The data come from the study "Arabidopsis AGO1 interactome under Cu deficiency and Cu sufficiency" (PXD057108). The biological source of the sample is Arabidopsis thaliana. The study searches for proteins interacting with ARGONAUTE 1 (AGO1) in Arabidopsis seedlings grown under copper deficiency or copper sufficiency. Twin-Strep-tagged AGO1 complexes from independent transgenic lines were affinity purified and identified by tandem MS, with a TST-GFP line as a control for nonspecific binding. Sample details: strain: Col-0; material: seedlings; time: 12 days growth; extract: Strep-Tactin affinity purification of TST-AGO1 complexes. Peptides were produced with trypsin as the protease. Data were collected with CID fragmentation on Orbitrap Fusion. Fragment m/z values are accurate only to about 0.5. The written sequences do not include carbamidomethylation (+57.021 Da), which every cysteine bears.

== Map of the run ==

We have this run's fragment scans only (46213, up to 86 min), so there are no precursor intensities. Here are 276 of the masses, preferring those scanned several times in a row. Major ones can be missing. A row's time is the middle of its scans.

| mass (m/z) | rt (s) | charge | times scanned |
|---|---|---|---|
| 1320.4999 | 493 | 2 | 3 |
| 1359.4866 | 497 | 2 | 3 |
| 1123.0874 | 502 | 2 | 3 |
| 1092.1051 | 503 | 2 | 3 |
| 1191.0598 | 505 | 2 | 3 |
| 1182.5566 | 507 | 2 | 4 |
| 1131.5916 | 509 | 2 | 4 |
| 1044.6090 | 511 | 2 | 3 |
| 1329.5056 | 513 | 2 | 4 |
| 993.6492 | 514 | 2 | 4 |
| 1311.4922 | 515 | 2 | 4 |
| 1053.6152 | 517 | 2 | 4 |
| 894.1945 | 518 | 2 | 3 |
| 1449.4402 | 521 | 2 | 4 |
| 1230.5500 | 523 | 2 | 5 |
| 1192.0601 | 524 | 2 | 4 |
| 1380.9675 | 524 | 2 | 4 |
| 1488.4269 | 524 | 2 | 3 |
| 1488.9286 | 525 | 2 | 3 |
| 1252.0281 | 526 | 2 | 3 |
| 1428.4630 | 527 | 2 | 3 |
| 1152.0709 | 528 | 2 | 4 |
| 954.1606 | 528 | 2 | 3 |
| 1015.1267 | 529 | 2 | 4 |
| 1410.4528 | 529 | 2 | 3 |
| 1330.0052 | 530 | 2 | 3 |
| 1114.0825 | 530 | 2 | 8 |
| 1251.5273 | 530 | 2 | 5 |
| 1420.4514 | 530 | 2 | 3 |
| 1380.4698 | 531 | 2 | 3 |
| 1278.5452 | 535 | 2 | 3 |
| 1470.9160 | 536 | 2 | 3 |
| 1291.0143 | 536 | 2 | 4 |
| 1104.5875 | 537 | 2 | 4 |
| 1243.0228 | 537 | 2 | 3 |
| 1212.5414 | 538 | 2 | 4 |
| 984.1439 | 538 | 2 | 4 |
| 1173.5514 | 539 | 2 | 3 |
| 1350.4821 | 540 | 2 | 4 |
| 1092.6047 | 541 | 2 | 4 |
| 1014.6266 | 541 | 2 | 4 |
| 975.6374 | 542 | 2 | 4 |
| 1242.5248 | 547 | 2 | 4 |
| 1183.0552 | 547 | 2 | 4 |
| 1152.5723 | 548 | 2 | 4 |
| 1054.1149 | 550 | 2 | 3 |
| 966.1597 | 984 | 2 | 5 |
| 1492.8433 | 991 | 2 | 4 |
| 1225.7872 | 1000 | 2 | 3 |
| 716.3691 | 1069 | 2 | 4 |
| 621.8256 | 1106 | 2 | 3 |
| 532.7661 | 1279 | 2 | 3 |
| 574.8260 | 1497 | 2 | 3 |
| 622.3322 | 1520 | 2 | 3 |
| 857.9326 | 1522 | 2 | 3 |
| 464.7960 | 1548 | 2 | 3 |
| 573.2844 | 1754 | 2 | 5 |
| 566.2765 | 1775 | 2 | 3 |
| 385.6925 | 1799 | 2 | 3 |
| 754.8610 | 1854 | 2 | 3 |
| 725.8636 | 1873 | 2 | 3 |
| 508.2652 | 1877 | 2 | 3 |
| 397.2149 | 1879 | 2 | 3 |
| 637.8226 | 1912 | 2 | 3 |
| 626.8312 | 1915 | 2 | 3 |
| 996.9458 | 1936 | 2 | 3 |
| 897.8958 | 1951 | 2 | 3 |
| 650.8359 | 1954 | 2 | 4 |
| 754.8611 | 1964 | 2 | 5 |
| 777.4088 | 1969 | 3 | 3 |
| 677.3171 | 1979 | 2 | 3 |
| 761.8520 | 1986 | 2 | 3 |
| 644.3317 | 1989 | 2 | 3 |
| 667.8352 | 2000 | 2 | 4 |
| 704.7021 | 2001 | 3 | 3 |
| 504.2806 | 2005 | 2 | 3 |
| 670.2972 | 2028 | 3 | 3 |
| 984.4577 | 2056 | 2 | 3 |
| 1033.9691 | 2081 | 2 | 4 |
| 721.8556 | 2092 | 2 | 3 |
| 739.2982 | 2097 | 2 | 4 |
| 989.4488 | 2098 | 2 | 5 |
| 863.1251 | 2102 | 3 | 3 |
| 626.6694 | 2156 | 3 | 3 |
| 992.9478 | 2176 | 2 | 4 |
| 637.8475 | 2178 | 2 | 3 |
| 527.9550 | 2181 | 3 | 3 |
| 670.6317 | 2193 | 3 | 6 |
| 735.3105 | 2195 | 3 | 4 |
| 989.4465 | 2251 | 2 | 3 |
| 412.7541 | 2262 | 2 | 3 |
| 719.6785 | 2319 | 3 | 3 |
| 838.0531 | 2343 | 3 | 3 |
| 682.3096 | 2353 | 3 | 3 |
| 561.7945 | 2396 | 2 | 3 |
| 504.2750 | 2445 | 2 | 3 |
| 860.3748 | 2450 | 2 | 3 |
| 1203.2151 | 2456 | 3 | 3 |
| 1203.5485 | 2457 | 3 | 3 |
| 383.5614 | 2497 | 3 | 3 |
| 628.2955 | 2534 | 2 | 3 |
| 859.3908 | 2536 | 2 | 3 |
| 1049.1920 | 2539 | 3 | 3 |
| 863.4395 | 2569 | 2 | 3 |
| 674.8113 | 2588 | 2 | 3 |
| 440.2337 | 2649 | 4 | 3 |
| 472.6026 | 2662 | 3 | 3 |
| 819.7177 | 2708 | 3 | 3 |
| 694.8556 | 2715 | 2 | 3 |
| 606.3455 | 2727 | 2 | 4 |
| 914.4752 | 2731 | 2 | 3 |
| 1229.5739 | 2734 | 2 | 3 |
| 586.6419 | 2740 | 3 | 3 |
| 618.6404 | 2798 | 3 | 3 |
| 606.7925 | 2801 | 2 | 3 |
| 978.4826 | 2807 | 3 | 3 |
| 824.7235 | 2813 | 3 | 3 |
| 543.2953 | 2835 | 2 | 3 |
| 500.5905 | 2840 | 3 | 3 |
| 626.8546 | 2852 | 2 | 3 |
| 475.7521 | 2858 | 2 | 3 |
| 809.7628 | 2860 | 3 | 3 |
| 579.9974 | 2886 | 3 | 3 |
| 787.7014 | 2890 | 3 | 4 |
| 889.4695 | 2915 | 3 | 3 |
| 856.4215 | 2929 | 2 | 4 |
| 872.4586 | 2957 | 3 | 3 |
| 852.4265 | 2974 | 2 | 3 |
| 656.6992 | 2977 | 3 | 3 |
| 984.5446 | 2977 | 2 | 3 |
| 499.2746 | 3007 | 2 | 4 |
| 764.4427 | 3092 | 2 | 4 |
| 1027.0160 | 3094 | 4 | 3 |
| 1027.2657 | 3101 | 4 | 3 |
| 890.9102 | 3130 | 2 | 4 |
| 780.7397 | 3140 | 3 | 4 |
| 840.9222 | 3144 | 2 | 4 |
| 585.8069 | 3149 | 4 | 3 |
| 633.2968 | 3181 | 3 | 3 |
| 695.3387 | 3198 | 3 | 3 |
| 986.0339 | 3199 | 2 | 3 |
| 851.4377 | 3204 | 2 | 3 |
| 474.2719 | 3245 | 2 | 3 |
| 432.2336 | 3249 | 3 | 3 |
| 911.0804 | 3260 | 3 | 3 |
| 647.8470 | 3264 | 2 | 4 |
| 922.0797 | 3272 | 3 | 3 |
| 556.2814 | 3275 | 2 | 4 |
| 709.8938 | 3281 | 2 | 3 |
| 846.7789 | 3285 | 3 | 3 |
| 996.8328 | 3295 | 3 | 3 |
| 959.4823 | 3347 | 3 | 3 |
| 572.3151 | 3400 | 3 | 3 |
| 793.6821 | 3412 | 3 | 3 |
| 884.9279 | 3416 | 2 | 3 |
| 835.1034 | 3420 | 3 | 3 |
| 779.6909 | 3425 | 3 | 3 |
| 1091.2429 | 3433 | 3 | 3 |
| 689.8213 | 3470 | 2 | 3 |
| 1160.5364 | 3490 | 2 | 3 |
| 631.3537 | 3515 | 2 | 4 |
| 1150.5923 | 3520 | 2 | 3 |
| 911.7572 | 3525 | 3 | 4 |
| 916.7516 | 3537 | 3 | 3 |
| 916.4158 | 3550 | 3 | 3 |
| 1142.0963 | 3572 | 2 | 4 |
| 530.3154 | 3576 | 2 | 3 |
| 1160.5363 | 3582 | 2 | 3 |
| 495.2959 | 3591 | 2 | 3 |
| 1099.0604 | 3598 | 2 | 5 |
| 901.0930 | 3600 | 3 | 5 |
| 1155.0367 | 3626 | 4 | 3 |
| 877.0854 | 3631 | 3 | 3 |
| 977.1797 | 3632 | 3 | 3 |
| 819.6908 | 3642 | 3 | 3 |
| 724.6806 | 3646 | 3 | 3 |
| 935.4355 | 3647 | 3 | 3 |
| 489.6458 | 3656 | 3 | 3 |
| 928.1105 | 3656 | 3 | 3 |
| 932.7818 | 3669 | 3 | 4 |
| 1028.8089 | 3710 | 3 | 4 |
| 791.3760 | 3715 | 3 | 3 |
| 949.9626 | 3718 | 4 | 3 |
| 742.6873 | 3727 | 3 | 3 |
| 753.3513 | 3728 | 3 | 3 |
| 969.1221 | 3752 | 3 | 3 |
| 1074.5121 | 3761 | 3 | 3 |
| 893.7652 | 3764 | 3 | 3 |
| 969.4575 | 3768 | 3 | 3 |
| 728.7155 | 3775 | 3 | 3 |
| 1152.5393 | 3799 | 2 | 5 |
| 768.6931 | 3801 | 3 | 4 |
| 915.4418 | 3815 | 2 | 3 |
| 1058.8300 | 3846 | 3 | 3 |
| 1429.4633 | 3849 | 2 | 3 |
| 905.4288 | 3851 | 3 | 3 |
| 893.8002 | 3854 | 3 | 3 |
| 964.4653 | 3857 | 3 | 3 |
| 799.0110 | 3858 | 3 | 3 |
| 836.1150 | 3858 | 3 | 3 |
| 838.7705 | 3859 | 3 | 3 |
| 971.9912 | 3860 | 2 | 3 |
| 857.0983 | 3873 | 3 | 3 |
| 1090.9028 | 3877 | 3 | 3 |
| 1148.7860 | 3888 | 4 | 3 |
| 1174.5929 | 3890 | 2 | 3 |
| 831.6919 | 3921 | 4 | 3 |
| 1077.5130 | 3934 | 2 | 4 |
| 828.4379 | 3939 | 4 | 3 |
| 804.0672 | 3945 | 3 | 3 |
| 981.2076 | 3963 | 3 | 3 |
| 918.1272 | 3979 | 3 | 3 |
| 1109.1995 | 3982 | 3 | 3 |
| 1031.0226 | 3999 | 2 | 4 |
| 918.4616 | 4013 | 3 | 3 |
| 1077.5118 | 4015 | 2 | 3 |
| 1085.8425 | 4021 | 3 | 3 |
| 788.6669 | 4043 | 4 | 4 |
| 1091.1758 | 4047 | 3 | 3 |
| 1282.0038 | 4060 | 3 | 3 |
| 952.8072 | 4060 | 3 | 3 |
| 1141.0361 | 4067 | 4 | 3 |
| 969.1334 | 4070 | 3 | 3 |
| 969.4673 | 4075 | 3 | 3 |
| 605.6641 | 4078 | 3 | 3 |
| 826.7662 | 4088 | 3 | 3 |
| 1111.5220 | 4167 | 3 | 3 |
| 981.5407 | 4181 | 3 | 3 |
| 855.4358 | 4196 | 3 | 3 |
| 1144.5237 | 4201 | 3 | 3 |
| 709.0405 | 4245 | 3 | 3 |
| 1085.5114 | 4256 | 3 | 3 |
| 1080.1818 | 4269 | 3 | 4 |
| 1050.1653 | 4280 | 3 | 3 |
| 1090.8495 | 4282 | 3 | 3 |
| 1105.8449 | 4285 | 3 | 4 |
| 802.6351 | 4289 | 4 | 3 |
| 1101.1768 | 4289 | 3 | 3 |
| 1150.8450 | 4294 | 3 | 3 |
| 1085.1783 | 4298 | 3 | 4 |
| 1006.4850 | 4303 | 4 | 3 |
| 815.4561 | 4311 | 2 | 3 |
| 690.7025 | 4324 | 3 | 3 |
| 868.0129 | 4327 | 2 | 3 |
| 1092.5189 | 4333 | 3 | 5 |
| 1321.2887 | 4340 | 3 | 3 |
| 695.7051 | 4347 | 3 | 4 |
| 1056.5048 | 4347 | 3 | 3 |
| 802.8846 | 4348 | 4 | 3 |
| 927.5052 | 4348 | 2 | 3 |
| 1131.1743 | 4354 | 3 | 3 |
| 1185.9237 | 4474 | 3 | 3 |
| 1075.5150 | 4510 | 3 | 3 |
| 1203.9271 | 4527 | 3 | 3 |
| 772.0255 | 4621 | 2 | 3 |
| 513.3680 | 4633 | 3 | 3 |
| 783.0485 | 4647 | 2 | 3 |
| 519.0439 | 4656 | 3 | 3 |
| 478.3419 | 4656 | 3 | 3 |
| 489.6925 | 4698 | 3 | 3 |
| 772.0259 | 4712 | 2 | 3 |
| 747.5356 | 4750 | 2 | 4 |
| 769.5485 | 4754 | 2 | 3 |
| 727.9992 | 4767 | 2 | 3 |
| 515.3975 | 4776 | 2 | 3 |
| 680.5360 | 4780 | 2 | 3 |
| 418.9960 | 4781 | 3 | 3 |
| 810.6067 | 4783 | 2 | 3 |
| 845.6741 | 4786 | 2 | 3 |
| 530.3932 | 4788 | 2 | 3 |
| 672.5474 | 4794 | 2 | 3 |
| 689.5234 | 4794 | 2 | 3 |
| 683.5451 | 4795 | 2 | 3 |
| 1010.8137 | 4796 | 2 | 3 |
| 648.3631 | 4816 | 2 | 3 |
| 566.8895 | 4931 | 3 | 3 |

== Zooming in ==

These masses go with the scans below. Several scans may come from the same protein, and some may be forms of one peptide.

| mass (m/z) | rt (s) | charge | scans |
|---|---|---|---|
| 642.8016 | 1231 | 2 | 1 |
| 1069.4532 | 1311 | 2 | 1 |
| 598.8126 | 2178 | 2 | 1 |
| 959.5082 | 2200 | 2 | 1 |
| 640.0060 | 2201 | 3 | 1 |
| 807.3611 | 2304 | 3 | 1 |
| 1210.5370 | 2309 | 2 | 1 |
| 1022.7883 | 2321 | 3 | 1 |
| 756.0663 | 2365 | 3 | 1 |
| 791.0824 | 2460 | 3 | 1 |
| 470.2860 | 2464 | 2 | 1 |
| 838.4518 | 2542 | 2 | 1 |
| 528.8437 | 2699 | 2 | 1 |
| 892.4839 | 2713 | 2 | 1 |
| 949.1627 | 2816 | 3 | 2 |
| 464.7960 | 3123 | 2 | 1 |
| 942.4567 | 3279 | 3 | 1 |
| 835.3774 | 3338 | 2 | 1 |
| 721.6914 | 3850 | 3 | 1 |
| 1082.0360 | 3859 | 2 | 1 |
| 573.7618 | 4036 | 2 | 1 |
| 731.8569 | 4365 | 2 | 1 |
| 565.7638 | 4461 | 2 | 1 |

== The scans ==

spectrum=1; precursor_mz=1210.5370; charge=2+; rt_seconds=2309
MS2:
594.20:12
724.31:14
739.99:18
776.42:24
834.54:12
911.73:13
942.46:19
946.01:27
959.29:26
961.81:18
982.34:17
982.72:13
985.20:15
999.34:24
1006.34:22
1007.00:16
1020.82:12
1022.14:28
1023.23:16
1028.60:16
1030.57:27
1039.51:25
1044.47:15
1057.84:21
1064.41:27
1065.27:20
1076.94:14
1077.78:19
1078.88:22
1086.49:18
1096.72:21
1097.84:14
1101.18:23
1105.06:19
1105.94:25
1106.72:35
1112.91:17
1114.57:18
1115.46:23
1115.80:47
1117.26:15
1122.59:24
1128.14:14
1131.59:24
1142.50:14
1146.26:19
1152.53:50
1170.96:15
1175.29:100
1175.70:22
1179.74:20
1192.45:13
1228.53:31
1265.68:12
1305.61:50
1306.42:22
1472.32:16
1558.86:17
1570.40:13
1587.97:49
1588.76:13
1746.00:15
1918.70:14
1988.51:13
ID: SASYEHTSHDLPFDSENAGVEK
Certainty: confident, 99%
From: Regulator of Vps4 activity in the MVB pathway protein (C24_LOCUS3361, A0A5S9WJ72)
Marked peaks: [(1192.45, "y(11)"), (1305.61, "y(12)"), (1746.00, "y(16)"), (1131.59, "y(20)++"), (776.42, "b(7)"), (1115.80, "b(10)"), (1228.53, "b(11)"), (1587.97, "b(14)"), (982.34, "b(9)-H2O"), (1306.42, "y(12) iso1")]

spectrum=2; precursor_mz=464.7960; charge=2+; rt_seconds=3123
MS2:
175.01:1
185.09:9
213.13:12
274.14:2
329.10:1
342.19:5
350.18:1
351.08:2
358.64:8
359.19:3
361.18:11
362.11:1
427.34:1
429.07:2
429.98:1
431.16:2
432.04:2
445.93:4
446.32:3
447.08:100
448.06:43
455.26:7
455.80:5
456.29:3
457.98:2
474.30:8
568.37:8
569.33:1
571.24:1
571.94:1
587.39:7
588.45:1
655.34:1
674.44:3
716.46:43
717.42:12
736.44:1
ID: LVELLSVR
Certainty: confident, 99%
From: Regulator of Vps4 activity in the MVB pathway protein (C24_LOCUS3361, A0A5S9WJ72)
Marked peaks: [(274.14, "y(2)"), (361.18, "y(3)"), (474.30, "y(4)"), (587.39, "y(5)"), (716.46, "y(6)"), (358.64, "y(6)++"), (213.13, "b(2)"), (342.19, "b(3)"), (455.26, "b(4)"), (568.37, "b(5)"), (185.09, "a(2)"), (455.80, "precursor-H2O++"), (362.11, "y(3) iso1"), (588.45, "y(5) iso1"), (717.42, "y(6) iso1")]

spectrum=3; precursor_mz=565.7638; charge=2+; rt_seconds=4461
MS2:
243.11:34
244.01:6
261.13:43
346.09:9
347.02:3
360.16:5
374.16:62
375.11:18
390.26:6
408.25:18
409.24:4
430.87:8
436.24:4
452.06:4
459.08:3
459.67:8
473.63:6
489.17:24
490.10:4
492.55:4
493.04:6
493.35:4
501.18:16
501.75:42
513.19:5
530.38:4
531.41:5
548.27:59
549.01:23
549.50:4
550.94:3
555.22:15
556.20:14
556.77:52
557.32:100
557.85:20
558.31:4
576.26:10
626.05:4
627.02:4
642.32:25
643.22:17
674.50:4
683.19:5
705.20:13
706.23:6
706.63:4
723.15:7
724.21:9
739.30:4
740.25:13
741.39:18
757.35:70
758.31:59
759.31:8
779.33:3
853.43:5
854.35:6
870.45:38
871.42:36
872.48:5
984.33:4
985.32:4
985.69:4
ID: [+42.0106]-SMLDSFFNK
Certainty: confident, 99%
From: Regulator of Vps4 activity in the MVB pathway protein (C24_LOCUS3361, A0A5S9WJ72)
Marked peaks: [(408.25, "y(3)"), (555.22, "y(4)"), (642.32, "y(5)"), (757.35, "y(6)"), (870.45, "y(7)"), (501.18, "y(8)++"), (374.16, "b(3)"), (489.17, "b(4)"), (576.26, "b(5)"), (984.33, "b(8)"), (390.26, "y(3)-H2O"), (739.30, "y(6)-H2O"), (740.25, "y(6)-NH3"), (853.43, "y(7)-NH3"), (705.20, "b(6)-H2O"), (346.09, "a(3)"), (243.11, "b(2)-H2O or y(2)-H2O"), (261.13, "y(2) or b(2)"), (556.77, "precursor-H2O++"), (375.11, "b(3) iso1"), (409.24, "y(3) iso1"), (490.10, "b(4) iso1"), (706.23, "b(6)-H2O iso1")]

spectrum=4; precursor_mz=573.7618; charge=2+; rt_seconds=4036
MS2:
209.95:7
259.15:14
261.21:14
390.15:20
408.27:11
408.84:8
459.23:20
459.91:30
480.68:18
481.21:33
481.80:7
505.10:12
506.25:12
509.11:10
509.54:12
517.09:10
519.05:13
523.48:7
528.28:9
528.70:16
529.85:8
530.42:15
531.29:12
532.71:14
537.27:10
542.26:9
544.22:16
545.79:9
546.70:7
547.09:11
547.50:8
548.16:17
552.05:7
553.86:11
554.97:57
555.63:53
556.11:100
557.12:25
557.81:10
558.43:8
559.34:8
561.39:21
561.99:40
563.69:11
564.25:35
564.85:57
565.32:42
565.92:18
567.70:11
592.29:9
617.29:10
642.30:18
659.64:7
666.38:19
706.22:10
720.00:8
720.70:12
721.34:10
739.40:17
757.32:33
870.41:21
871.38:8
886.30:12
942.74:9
Against scan 3, this peptide measures about 16.00 Da heavier. Shared peaks include that scan's y(3), y(5), y(6) and y(7). Moved by the same mass: scan 3's b(3) to 390.15, b(4) to 505.10, b(5) to 592.29.
ID: [+42.0106]-SM[+15.9949]LDSFFNK
Certainty: confident, 99%
From: Regulator of Vps4 activity in the MVB pathway protein (C24_LOCUS3361, A0A5S9WJ72)
Marked peaks: [(261.21, "y(2)"), (408.27, "y(3)"), (642.30, "y(5)"), (757.32, "y(6)"), (870.41, "y(7)"), (390.15, "b(3)"), (505.10, "b(4)"), (592.29, "b(5)"), (886.30, "b(7)"), (259.15, "b(2)-H2O"), (721.34, "b(6)-H2O"), (739.40, "b(6) or y(6)-H2O"), (564.85, "precursor-H2O++"), (871.38, "y(7) iso1")]

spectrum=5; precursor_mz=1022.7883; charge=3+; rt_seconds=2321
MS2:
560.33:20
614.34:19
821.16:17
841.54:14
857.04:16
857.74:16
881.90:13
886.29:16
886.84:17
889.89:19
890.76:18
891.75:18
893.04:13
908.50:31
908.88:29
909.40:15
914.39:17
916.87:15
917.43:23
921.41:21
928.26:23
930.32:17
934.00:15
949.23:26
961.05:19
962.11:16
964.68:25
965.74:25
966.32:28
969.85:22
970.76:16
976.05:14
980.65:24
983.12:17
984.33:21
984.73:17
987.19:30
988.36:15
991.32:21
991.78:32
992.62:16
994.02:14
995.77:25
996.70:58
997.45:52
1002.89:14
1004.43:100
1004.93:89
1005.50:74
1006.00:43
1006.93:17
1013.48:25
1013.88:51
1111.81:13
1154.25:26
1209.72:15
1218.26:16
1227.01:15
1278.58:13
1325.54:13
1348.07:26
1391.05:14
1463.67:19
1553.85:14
ID: FHSMEKPQFDHQNSSGSNYDDLTPQR via the M+1 peak
Certainty: possible, 40%
From: Regulator of Vps4 activity in the MVB pathway protein (C24_LOCUS3361, A0A5S9WJ72), if the peptide is right
Marked peaks: [(614.34, "y(5)"), (1553.85, "y(14)"), (841.54, "y(15)++"), (1348.07, "y(23)++"), (1391.05, "y(24)++"), (1111.81, "b(19)++")]

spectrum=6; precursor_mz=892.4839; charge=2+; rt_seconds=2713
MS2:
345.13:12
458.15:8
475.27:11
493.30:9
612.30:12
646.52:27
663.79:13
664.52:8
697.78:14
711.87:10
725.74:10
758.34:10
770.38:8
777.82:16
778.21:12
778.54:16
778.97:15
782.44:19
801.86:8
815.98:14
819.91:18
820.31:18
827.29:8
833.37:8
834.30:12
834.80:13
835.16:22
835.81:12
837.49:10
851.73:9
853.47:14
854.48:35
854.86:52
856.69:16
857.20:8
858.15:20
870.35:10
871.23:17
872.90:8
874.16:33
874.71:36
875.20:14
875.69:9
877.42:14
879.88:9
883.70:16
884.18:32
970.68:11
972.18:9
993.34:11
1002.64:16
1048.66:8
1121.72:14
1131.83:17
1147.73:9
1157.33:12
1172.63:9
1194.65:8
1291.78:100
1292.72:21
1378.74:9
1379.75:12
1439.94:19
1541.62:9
ID: KNYSPPSIDAVGPIPTK
Certainty: confident, 99%
From: Regulator of Vps4 activity in the MVB pathway protein (C24_LOCUS3361, A0A5S9WJ72)
Marked peaks: [(345.13, "y(3)"), (458.15, "y(4)"), (612.30, "y(6)"), (782.44, "y(8)"), (1194.65, "y(12)"), (1291.78, "y(13)"), (646.52, "y(13)++"), (1378.74, "y(14)"), (493.30, "b(4)"), (1002.64, "b(9)"), (1172.63, "b(11)"), (1439.94, "b(14)"), (475.27, "b(4)-H2O"), (883.70, "precursor-H2O++"), (1292.72, "y(13) iso1")]

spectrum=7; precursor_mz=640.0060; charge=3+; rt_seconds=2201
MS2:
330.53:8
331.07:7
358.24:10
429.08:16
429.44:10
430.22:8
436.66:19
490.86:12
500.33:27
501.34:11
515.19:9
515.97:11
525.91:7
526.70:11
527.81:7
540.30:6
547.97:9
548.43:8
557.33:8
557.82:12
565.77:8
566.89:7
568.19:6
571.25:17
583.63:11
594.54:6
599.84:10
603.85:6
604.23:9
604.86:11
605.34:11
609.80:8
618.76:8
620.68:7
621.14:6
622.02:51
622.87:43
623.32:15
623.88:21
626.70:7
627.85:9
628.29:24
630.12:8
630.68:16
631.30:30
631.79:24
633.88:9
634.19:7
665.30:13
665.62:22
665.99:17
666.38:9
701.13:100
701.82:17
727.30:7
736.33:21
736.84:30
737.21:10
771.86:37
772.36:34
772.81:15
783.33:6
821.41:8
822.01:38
ID: EFVAAASELKPDSGVNRK
Certainty: confident, 99%
From: Regulator of Vps4 activity in the MVB pathway protein (C24_LOCUS3361, A0A5S9WJ72)
Marked peaks: [(557.33, "y(10)++"), (622.02, "y(11)++"), (665.62, "y(12)++"), (701.13, "y(13)++"), (736.84, "y(14)++"), (771.86, "y(15)++"), (821.41, "y(16)++"), (630.12, "b(12)++"), (701.82, "b(14)++"), (358.24, "b(3)-H2O"), (571.25, "b(6)-H2O"), (634.19, "precursor-H2O+++")]

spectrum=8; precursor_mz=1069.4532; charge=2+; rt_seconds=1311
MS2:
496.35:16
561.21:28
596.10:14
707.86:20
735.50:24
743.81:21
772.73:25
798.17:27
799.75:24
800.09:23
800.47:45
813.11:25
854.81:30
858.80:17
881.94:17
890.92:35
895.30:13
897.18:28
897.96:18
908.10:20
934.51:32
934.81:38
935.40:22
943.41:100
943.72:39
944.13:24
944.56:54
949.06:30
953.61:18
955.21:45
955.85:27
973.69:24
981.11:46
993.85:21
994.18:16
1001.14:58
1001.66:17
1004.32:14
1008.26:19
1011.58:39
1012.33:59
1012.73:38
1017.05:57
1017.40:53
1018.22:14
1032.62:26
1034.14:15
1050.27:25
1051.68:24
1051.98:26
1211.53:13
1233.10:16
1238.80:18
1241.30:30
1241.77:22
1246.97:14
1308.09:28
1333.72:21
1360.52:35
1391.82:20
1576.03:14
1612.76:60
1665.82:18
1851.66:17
ID: HDPSSGSHSFSDNTRPAHDS
Certainty: confident, 99%
From: Regulator of Vps4 activity in the MVB pathway protein (C24_LOCUS3361, A0A5S9WJ72)
Marked peaks: [(897.18, "y(8)"), (1012.33, "y(9)"), (1333.72, "y(12)"), (943.41, "y(18)++"), (1001.14, "y(19)++"), (1241.30, "b(12)"), (1612.76, "b(15)"), (890.92, "b(17)++"), (1017.05, "b(19)++")]

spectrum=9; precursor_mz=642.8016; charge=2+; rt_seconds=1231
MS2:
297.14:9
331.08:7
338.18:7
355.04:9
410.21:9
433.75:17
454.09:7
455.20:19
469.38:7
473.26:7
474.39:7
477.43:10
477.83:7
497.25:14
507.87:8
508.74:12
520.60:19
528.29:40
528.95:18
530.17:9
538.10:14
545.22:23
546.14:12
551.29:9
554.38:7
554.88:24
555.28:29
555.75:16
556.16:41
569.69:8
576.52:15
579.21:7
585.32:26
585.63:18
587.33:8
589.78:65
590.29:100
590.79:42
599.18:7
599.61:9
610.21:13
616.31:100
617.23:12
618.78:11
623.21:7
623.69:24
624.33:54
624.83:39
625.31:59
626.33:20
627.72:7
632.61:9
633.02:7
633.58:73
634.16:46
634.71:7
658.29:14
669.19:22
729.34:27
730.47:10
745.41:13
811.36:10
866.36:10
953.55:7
ID: DESSHIAANGQR
Certainty: confident, 99%
From: Protein TOC75-3, chloroplastic (TOC75-3, Q9STE8)
Marked peaks: [(474.39, "y(4)"), (545.22, "y(5)"), (616.31, "y(6)"), (729.34, "y(7)"), (866.36, "y(8)"), (433.75, "y(8)++"), (953.55, "y(9)"), (477.43, "y(9)++"), (585.32, "y(11)++"), (556.16, "b(5)"), (669.19, "b(6)"), (811.36, "b(8)"), (599.18, "y(6)-NH3"), (538.10, "b(5)-H2O"), (633.58, "precursor-H2O++"), (617.23, "y(6) iso1"), (730.47, "y(7) iso1")]

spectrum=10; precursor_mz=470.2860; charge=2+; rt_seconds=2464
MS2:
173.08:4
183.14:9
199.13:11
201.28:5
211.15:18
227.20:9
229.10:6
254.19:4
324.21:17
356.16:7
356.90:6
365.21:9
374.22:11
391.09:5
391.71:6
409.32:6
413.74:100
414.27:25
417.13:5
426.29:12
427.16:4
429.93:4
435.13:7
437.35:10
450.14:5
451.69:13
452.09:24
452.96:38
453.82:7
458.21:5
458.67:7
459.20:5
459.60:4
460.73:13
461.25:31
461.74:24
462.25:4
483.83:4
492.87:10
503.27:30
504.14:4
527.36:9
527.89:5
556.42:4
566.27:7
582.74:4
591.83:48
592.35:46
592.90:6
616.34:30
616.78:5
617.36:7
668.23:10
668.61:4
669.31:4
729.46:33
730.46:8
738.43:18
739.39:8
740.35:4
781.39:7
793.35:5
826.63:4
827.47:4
ID: LPIIEAQR
Certainty: confident, 99%
From: Regulator of Vps4 activity in the MVB pathway protein (C24_LOCUS3361, A0A5S9WJ72)
Marked peaks: [(374.22, "y(3)"), (503.27, "y(4)"), (616.34, "y(5)"), (729.46, "y(6)"), (365.21, "y(6)++"), (826.63, "y(7)"), (413.74, "y(7)++"), (211.15, "b(2)"), (324.21, "b(3)"), (437.35, "b(4)"), (566.27, "b(5)"), (183.14, "a(2)"), (409.32, "a(4)"), (461.25, "precursor-H2O++"), (504.14, "y(4) iso1"), (730.46, "y(6) iso1")]

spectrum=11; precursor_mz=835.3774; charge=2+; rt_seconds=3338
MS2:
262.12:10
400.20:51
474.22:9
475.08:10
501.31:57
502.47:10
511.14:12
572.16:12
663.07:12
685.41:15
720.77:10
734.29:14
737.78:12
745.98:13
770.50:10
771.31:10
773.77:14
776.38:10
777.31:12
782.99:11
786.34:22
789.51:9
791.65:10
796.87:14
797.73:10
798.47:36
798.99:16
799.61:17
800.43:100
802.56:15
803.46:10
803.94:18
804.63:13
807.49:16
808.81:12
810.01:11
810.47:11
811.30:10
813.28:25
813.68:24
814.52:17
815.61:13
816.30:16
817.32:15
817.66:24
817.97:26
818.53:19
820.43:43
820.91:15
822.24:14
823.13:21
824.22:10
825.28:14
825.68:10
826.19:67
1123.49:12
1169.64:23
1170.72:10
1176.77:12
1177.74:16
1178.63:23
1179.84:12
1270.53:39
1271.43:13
ID: [-17.0265]-QNSSFSSYGDLTPQR
Certainty: probable, 90%
From: Regulator of Vps4 activity in the MVB pathway protein (C24_LOCUS3361, A0A5S9WJ72)
Marked peaks: [(501.31, "y(4)"), (786.34, "y(7)"), (1123.49, "y(10)"), (400.20, "y(3) or b(4)"), (1270.53, "y(11) or b(12)"), (826.19, "precursor-H2O++"), (502.47, "y(4) iso1")]

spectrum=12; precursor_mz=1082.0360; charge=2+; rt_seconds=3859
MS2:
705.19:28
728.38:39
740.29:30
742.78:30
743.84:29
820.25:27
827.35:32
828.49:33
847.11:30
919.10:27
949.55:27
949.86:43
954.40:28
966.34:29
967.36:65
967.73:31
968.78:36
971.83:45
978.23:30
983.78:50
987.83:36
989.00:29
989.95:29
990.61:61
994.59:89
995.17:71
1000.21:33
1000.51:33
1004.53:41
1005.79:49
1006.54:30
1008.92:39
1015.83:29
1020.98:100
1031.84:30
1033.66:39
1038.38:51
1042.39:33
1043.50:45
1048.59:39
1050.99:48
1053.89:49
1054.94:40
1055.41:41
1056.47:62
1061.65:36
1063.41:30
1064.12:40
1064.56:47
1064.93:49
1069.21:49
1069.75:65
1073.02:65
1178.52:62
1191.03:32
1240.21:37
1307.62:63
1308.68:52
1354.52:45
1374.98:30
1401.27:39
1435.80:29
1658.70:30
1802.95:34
ID: ECPLDLKEAISSVCFAAPR
Certainty: probable, 90%
From: Regulator of Vps4 activity in the MVB pathway protein (C24_LOCUS3361, A0A5S9WJ72)
Marked peaks: [(820.25, "y(7)"), (994.59, "y(9)"), (1178.52, "y(11)"), (1307.62, "y(12)"), (1435.80, "y(13)"), (728.38, "b(6)"), (1056.47, "b(9)"), (967.36, "b(8)-H2O"), (1073.02, "precursor-H2O++"), (1308.68, "y(12) iso1")]

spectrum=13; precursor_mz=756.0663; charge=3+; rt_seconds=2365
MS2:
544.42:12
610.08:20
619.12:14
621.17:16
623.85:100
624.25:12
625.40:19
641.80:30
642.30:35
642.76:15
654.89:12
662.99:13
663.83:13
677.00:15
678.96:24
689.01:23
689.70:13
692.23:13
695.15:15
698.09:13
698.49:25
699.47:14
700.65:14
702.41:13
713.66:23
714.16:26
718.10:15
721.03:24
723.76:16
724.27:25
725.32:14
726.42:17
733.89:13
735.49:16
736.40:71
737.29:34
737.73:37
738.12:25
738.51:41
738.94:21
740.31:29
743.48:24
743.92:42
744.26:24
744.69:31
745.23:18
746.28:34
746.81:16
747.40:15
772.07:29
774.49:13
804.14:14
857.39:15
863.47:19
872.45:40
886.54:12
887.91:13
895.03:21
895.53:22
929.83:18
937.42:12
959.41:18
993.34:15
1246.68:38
Relative to scan 7, the neutral mass is about 348.18 Da heavier. Recurring here: that scan's y(14)++ and y(15)++. Moved by the same mass, divided by the ion's charge: that scan's b(12)++ to 804.14 (b(15)++ here).
ID: YGKEFVAAASELKPDSGVNRK
Certainty: confident, 99%
From: Regulator of Vps4 activity in the MVB pathway protein (C24_LOCUS3361, A0A5S9WJ72)
Marked peaks: [(872.45, "y(8)"), (736.40, "y(14)++"), (772.07, "y(15)++"), (895.03, "y(17)++"), (959.41, "y(18)++"), (625.40, "b(5)"), (724.27, "b(6)"), (937.42, "b(9)"), (698.09, "b(13)++"), (746.28, "b(14)++"), (804.14, "b(15)++"), (725.32, "b(6) iso1")]

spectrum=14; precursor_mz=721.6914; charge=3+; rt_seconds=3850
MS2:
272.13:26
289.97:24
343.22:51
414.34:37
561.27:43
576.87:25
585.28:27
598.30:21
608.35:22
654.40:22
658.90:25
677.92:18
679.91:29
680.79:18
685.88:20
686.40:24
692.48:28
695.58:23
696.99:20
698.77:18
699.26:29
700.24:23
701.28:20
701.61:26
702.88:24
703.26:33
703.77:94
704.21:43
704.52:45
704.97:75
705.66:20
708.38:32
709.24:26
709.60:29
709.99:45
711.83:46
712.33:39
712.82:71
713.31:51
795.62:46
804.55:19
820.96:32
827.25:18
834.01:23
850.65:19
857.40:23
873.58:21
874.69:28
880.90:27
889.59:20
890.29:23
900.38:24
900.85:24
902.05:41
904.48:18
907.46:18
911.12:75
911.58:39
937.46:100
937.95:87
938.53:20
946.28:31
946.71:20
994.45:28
ID: ECPLDLKEAISSVCFAAPR
Certainty: probable, 90%
From: Regulator of Vps4 activity in the MVB pathway protein (C24_LOCUS3361, A0A5S9WJ72)
Marked peaks: [(272.13, "y(2)"), (343.22, "y(3)"), (414.34, "y(4)"), (561.27, "y(5)"), (907.46, "y(8)"), (994.45, "y(9)"), (654.40, "y(12)++"), (937.46, "y(17)++"), (289.97, "b(2)"), (585.28, "b(10)++"), (911.12, "b(16)++"), (946.28, "b(17)++"), (703.26, "y(6)-H2O")]

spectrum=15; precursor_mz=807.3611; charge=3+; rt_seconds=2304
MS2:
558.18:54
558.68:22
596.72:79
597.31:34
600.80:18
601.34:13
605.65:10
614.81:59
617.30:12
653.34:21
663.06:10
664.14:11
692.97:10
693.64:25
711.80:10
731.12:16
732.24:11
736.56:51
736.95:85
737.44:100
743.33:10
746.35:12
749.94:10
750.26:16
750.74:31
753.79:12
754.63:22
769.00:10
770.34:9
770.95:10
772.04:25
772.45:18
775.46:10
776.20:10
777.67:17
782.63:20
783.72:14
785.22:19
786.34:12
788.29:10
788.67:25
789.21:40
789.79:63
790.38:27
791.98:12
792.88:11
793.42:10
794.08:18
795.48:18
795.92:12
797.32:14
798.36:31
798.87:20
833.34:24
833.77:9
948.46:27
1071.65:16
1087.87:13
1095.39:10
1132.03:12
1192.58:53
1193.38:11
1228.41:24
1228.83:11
Same neutral mass as scan 1, in a different charge state and at about the same time. The peaks in common include scan 1's b(7), b(11) and y(11).
ID: SASYEHTSHDLPFDSENAGVEK
Certainty: probable, 90%
From: Regulator of Vps4 activity in the MVB pathway protein (C24_LOCUS3361, A0A5S9WJ72)
Marked peaks: [(617.30, "y(6)"), (746.35, "y(7)"), (833.34, "y(8)"), (948.46, "y(9)"), (1095.39, "y(10)"), (1192.58, "y(11)"), (596.72, "y(11)++"), (653.34, "y(12)++"), (776.20, "b(7)"), (558.18, "b(10)++"), (1228.41, "b(11)"), (614.81, "b(11)++"), (736.95, "b(13)++")]

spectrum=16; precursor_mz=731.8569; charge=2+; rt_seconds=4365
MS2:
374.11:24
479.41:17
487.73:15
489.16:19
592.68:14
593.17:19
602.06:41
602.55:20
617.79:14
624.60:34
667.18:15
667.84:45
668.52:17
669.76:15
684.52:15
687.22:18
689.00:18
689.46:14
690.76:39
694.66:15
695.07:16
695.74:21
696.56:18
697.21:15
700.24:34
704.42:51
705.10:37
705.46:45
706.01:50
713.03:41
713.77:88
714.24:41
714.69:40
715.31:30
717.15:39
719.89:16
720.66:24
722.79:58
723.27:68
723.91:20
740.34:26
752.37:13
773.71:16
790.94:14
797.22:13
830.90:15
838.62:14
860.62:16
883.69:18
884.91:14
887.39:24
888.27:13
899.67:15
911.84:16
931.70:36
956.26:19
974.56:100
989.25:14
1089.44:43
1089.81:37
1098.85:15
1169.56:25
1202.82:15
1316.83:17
Compared with scan 3, this peptide measures about 332.19 Da heavier. Shared peaks include that scan's b(3) and b(4). Shifted by that mass: scan 3's y(3) to 740.34 (y(6) here), y(4) to 887.39 (y(7) here), y(5) to 974.56 (y(8) here), y(6) to 1089.44 (y(9) here).
ID: [+42.0106]-SMLDSFFNKGFK
Certainty: confident, 99%
From: Regulator of Vps4 activity in the MVB pathway protein (C24_LOCUS3361, A0A5S9WJ72)
Marked peaks: [(740.34, "y(6)"), (887.39, "y(7)"), (974.56, "y(8)"), (487.73, "y(8)++"), (1089.44, "y(9)"), (602.06, "y(10)++"), (374.11, "b(3)"), (489.16, "b(4)"), (1169.56, "b(10)"), (722.79, "precursor-H2O++"), (888.27, "y(7) iso1")]

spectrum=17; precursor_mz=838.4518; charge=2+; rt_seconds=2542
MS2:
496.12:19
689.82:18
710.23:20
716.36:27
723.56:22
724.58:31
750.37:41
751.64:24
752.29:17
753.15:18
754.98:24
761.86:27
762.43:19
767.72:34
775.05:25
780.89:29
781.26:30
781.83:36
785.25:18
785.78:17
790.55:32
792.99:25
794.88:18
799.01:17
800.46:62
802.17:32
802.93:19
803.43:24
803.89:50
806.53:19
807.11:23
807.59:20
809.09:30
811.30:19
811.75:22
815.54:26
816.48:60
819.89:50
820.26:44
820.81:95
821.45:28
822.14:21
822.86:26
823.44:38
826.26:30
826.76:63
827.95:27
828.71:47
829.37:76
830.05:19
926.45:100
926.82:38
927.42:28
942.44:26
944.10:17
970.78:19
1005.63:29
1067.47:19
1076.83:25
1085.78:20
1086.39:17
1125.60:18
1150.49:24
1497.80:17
ID: LMFTTRPGTASPIQR
Certainty: likely, 75%
From: Probable plastid-lipid-associated protein 12, chloroplastic (PAP12, Q8LAP6), if the peptide is right
Marked peaks: [(926.45, "y(9)"), (716.36, "y(13)++"), (781.83, "y(14)++"), (750.37, "b(6)"), (1005.63, "b(9)")]

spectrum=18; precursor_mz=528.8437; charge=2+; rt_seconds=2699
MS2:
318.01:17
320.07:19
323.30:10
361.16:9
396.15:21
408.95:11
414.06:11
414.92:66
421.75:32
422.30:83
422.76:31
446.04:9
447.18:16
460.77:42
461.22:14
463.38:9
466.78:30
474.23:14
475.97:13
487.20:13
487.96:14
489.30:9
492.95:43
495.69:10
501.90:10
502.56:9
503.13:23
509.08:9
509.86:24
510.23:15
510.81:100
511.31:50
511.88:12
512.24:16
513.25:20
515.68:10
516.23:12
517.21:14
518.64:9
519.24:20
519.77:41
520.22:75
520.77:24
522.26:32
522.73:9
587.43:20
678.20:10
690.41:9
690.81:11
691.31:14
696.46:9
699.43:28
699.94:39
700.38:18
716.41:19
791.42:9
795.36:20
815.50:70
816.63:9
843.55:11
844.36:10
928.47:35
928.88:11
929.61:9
Relative to scan 2, this peptide measures about 128.10 Da heavier. Recurring here: scan 2's y(3), y(4), y(5) and y(6). Shifted by that mass: that scan's b(5) to 696.46 (b(6) here).
ID: KLVELLSVR
Certainty: confident, 99%
From: Regulator of Vps4 activity in the MVB pathway protein (C24_LOCUS3361, A0A5S9WJ72)
Marked peaks: [(361.16, "y(3)"), (474.23, "y(4)"), (587.43, "y(5)"), (716.41, "y(6)"), (815.50, "y(7)"), (928.47, "y(8)"), (696.46, "b(6)"), (323.30, "b(3)-H2O"), (520.22, "precursor-H2O++"), (816.63, "y(7) iso1")]

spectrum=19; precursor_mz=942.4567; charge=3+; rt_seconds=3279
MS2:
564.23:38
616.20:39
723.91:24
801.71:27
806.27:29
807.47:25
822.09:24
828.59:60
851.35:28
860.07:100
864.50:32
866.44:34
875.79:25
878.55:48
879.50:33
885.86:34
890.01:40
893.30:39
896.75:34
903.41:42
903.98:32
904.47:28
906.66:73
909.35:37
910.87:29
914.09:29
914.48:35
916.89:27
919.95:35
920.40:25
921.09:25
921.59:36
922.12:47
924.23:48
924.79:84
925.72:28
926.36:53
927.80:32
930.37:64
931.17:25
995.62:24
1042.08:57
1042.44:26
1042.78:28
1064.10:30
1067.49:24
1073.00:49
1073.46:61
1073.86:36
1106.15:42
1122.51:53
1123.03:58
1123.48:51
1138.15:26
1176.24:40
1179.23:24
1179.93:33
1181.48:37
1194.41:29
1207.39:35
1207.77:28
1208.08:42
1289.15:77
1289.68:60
ID: FTYGLVMEEITTRDESSHIAANGQR
Certainty: confident, 99%
From: Protein TOC75-3, chloroplastic (TOC75-3, Q9STE8)
Marked peaks: [(616.20, "y(6)"), (866.44, "y(8)"), (822.09, "y(15)++"), (878.55, "y(16)++"), (1073.46, "y(19)++"), (1123.03, "y(20)++"), (1179.23, "y(21)++"), (1208.08, "y(22)++"), (1289.15, "y(23)++"), (860.07, "y(23)+++"), (1064.10, "y(19)-H2O++"), (1042.44, "a(9)")]

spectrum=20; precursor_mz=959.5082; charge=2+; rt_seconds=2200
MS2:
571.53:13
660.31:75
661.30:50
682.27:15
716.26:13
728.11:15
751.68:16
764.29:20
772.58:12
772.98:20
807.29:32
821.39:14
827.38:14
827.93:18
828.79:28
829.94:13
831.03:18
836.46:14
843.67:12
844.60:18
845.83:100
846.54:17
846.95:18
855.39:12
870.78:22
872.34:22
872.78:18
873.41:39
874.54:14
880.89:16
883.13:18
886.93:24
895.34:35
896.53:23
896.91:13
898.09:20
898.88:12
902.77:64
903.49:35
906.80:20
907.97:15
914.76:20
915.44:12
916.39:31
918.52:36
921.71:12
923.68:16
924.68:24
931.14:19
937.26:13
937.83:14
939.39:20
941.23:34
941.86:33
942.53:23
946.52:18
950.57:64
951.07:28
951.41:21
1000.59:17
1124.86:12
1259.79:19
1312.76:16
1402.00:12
ID: EFVAAASELKPDSGVNRK
Certainty: probable, 90%
From: Regulator of Vps4 activity in the MVB pathway protein (C24_LOCUS3361, A0A5S9WJ72)
Marked peaks: [(660.31, "y(6)"), (872.34, "y(8)"), (1000.59, "y(9)"), (821.39, "y(16)++"), (895.34, "y(17)++"), (918.52, "b(9)"), (855.39, "y(8)-NH3"), (950.57, "precursor-H2O++")]

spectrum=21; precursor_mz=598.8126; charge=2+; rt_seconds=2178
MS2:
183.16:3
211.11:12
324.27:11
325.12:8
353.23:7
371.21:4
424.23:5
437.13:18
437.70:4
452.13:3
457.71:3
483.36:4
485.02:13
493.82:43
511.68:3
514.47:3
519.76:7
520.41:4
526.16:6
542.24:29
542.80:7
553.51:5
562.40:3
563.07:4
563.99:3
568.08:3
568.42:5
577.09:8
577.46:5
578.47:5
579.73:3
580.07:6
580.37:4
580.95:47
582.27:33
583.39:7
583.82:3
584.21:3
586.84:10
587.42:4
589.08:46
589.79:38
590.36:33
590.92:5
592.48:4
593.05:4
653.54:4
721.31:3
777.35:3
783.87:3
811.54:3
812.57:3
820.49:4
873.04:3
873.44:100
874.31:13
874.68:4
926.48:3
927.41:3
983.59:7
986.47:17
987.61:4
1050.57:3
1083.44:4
ID: LPLPEEQNEK
Certainty: probable, 90%
From: Regulator of Vps4 activity in the MVB pathway protein (C24_LOCUS3361, A0A5S9WJ72)
Marked peaks: [(873.44, "y(7)"), (437.13, "y(7)++"), (986.47, "y(8)"), (493.82, "y(8)++"), (1083.44, "y(9)"), (542.24, "y(9)++"), (211.11, "b(2)"), (324.27, "b(3)"), (1050.57, "b(9)"), (485.02, "y(8)-H2O++"), (183.16, "a(2)"), (589.79, "precursor-H2O++"), (874.31, "y(7) iso1"), (987.61, "y(8) iso1")]

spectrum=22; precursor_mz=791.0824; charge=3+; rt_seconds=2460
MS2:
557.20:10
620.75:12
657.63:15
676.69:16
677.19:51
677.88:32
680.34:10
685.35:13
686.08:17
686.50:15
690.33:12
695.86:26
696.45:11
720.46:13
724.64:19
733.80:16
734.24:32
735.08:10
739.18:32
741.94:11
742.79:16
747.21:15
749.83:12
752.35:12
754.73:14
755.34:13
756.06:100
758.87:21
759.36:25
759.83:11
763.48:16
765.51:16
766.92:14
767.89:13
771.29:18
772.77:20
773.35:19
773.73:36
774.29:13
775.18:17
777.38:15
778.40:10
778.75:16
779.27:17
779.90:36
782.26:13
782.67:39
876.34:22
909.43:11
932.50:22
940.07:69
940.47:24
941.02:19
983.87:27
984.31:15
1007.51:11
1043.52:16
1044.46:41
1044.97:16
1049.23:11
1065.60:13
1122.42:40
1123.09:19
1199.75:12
Relative to scan 6, this peptide measures about 587.27 Da heavier. Moved by the same mass, divided by the ion's charge: that scan's y(3) to 932.50 (y(9) here), y(6) to 1199.75 (y(12) here), y(13)++ to 940.07 (y(19)++ here).
ID: KNYSPPSIDAVGPIPTKESGASR
Certainty: probable, 90%
From: Regulator of Vps4 activity in the MVB pathway protein (C24_LOCUS3361, A0A5S9WJ72)
Marked peaks: [(734.24, "y(7)"), (932.50, "y(9)"), (1199.75, "y(12)"), (685.35, "y(14)++"), (940.07, "y(19)++"), (1122.42, "y(22)++"), (720.46, "b(14)++"), (735.08, "y(7) iso1")]

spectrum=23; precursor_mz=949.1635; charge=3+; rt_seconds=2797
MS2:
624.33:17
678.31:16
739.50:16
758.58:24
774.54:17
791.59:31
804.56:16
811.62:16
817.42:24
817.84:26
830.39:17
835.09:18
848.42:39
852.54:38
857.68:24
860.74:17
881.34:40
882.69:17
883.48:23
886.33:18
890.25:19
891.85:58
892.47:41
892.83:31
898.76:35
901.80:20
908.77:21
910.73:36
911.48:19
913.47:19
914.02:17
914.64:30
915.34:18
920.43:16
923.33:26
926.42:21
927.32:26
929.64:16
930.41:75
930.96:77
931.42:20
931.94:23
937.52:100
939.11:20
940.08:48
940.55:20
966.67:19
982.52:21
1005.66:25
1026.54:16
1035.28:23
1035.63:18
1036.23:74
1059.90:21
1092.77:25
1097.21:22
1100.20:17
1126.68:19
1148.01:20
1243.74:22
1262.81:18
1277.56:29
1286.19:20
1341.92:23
ID: QFGGGSKLPLPEEQNEKTNLTSLSAAK via the M+1 peak
Certainty: possible, 55%
From: Regulator of Vps4 activity in the MVB pathway protein (C24_LOCUS3361, A0A5S9WJ72), if the peptide is right
Marked peaks: [(1005.66, "y(10)"), (1262.81, "y(12)"), (817.42, "y(15)++"), (930.96, "y(17)++"), (1035.63, "y(19)++"), (920.43, "b(17)++")]

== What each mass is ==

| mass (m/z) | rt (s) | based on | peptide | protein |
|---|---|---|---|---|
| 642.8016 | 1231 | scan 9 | DESSHIAANGQR | TOC75-3 |
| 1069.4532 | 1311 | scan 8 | HDPSSGSHSFSDNTRPAHDS | Regulator of Vps4 activity in the MVB pathway protein (A0A5S9WJ72) |
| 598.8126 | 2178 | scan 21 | LPLPEEQNEK | Regulator of Vps4 activity in the MVB pathway protein (A0A5S9WJ72) |
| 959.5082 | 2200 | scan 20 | EFVAAASELKPDSGVNRK | Regulator of Vps4 activity in the MVB pathway protein (A0A5S9WJ72) |
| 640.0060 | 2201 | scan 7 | EFVAAASELKPDSGVNRK | Regulator of Vps4 activity in the MVB pathway protein (A0A5S9WJ72) |
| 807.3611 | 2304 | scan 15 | SASYEHTSHDLPFDSENAGVEK | Regulator of Vps4 activity in the MVB pathway protein (A0A5S9WJ72) |
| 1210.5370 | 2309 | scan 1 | SASYEHTSHDLPFDSENAGVEK | Regulator of Vps4 activity in the MVB pathway protein (A0A5S9WJ72) |
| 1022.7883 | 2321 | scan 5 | FHSMEKPQFDHQNSSGSNYDDLTPQR via the M+1 peak (only a guess) | Regulator of Vps4 activity in the MVB pathway protein (A0A5S9WJ72), if the peptide is right |
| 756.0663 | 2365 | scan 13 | YGKEFVAAASELKPDSGVNRK | Regulator of Vps4 activity in the MVB pathway protein (A0A5S9WJ72) |
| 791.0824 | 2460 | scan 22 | KNYSPPSIDAVGPIPTKESGASR | Regulator of Vps4 activity in the MVB pathway protein (A0A5S9WJ72) |
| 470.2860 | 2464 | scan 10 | LPIIEAQR | Regulator of Vps4 activity in the MVB pathway protein (A0A5S9WJ72) |
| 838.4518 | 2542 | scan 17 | LMFTTRPGTASPIQR (uncertain) | PAP12, if the peptide is right |
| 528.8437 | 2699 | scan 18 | KLVELLSVR | Regulator of Vps4 activity in the MVB pathway protein (A0A5S9WJ72) |
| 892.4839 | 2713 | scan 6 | KNYSPPSIDAVGPIPTK | Regulator of Vps4 activity in the MVB pathway protein (A0A5S9WJ72) |
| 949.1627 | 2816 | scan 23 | QFGGGSKLPLPEEQNEKTNLTSLSAAK via the M+1 peak (uncertain) | Regulator of Vps4 activity in the MVB pathway protein (A0A5S9WJ72), if the peptide is right |
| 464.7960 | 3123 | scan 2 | LVELLSVR | Regulator of Vps4 activity in the MVB pathway protein (A0A5S9WJ72) |
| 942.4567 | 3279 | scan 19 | FTYGLVMEEITTRDESSHIAANGQR | TOC75-3 |
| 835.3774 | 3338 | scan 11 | [-17.0265]-QNSSFSSYGDLTPQR | Regulator of Vps4 activity in the MVB pathway protein (A0A5S9WJ72) |
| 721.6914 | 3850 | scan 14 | ECPLDLKEAISSVCFAAPR | Regulator of Vps4 activity in the MVB pathway protein (A0A5S9WJ72) |
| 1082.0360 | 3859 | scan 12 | ECPLDLKEAISSVCFAAPR | Regulator of Vps4 activity in the MVB pathway protein (A0A5S9WJ72) |
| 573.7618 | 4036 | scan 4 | [+42.0106]-SM[+15.9949]LDSFFNK | Regulator of Vps4 activity in the MVB pathway protein (A0A5S9WJ72) |
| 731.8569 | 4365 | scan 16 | [+42.0106]-SMLDSFFNKGFK | Regulator of Vps4 activity in the MVB pathway protein (A0A5S9WJ72) |
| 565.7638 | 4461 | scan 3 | [+42.0106]-SMLDSFFNK | Regulator of Vps4 activity in the MVB pathway protein (A0A5S9WJ72) |

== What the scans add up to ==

- Scans 1, 2, 3, 4, 6, 7, 8, 10, 11, 12, 13, 14, 15, 16, 18, 20, 21 and 22: 14 peptides of Regulator of Vps4 activity in the MVB pathway protein (C24_LOCUS3361, A0A5S9WJ72). These scans cover residues 2-13, 89-115, 133-161, 212-221, 270-291, 324-346, 467-481 and 600-619 of its 619 residues. Scans 5 and 23 may belong here too.
- Scans 9 and 19: 2 peptides of Protein TOC75-3, chloroplastic (TOC75-3, Q9STE8). These scans cover residues 579-603 of its 818 residues.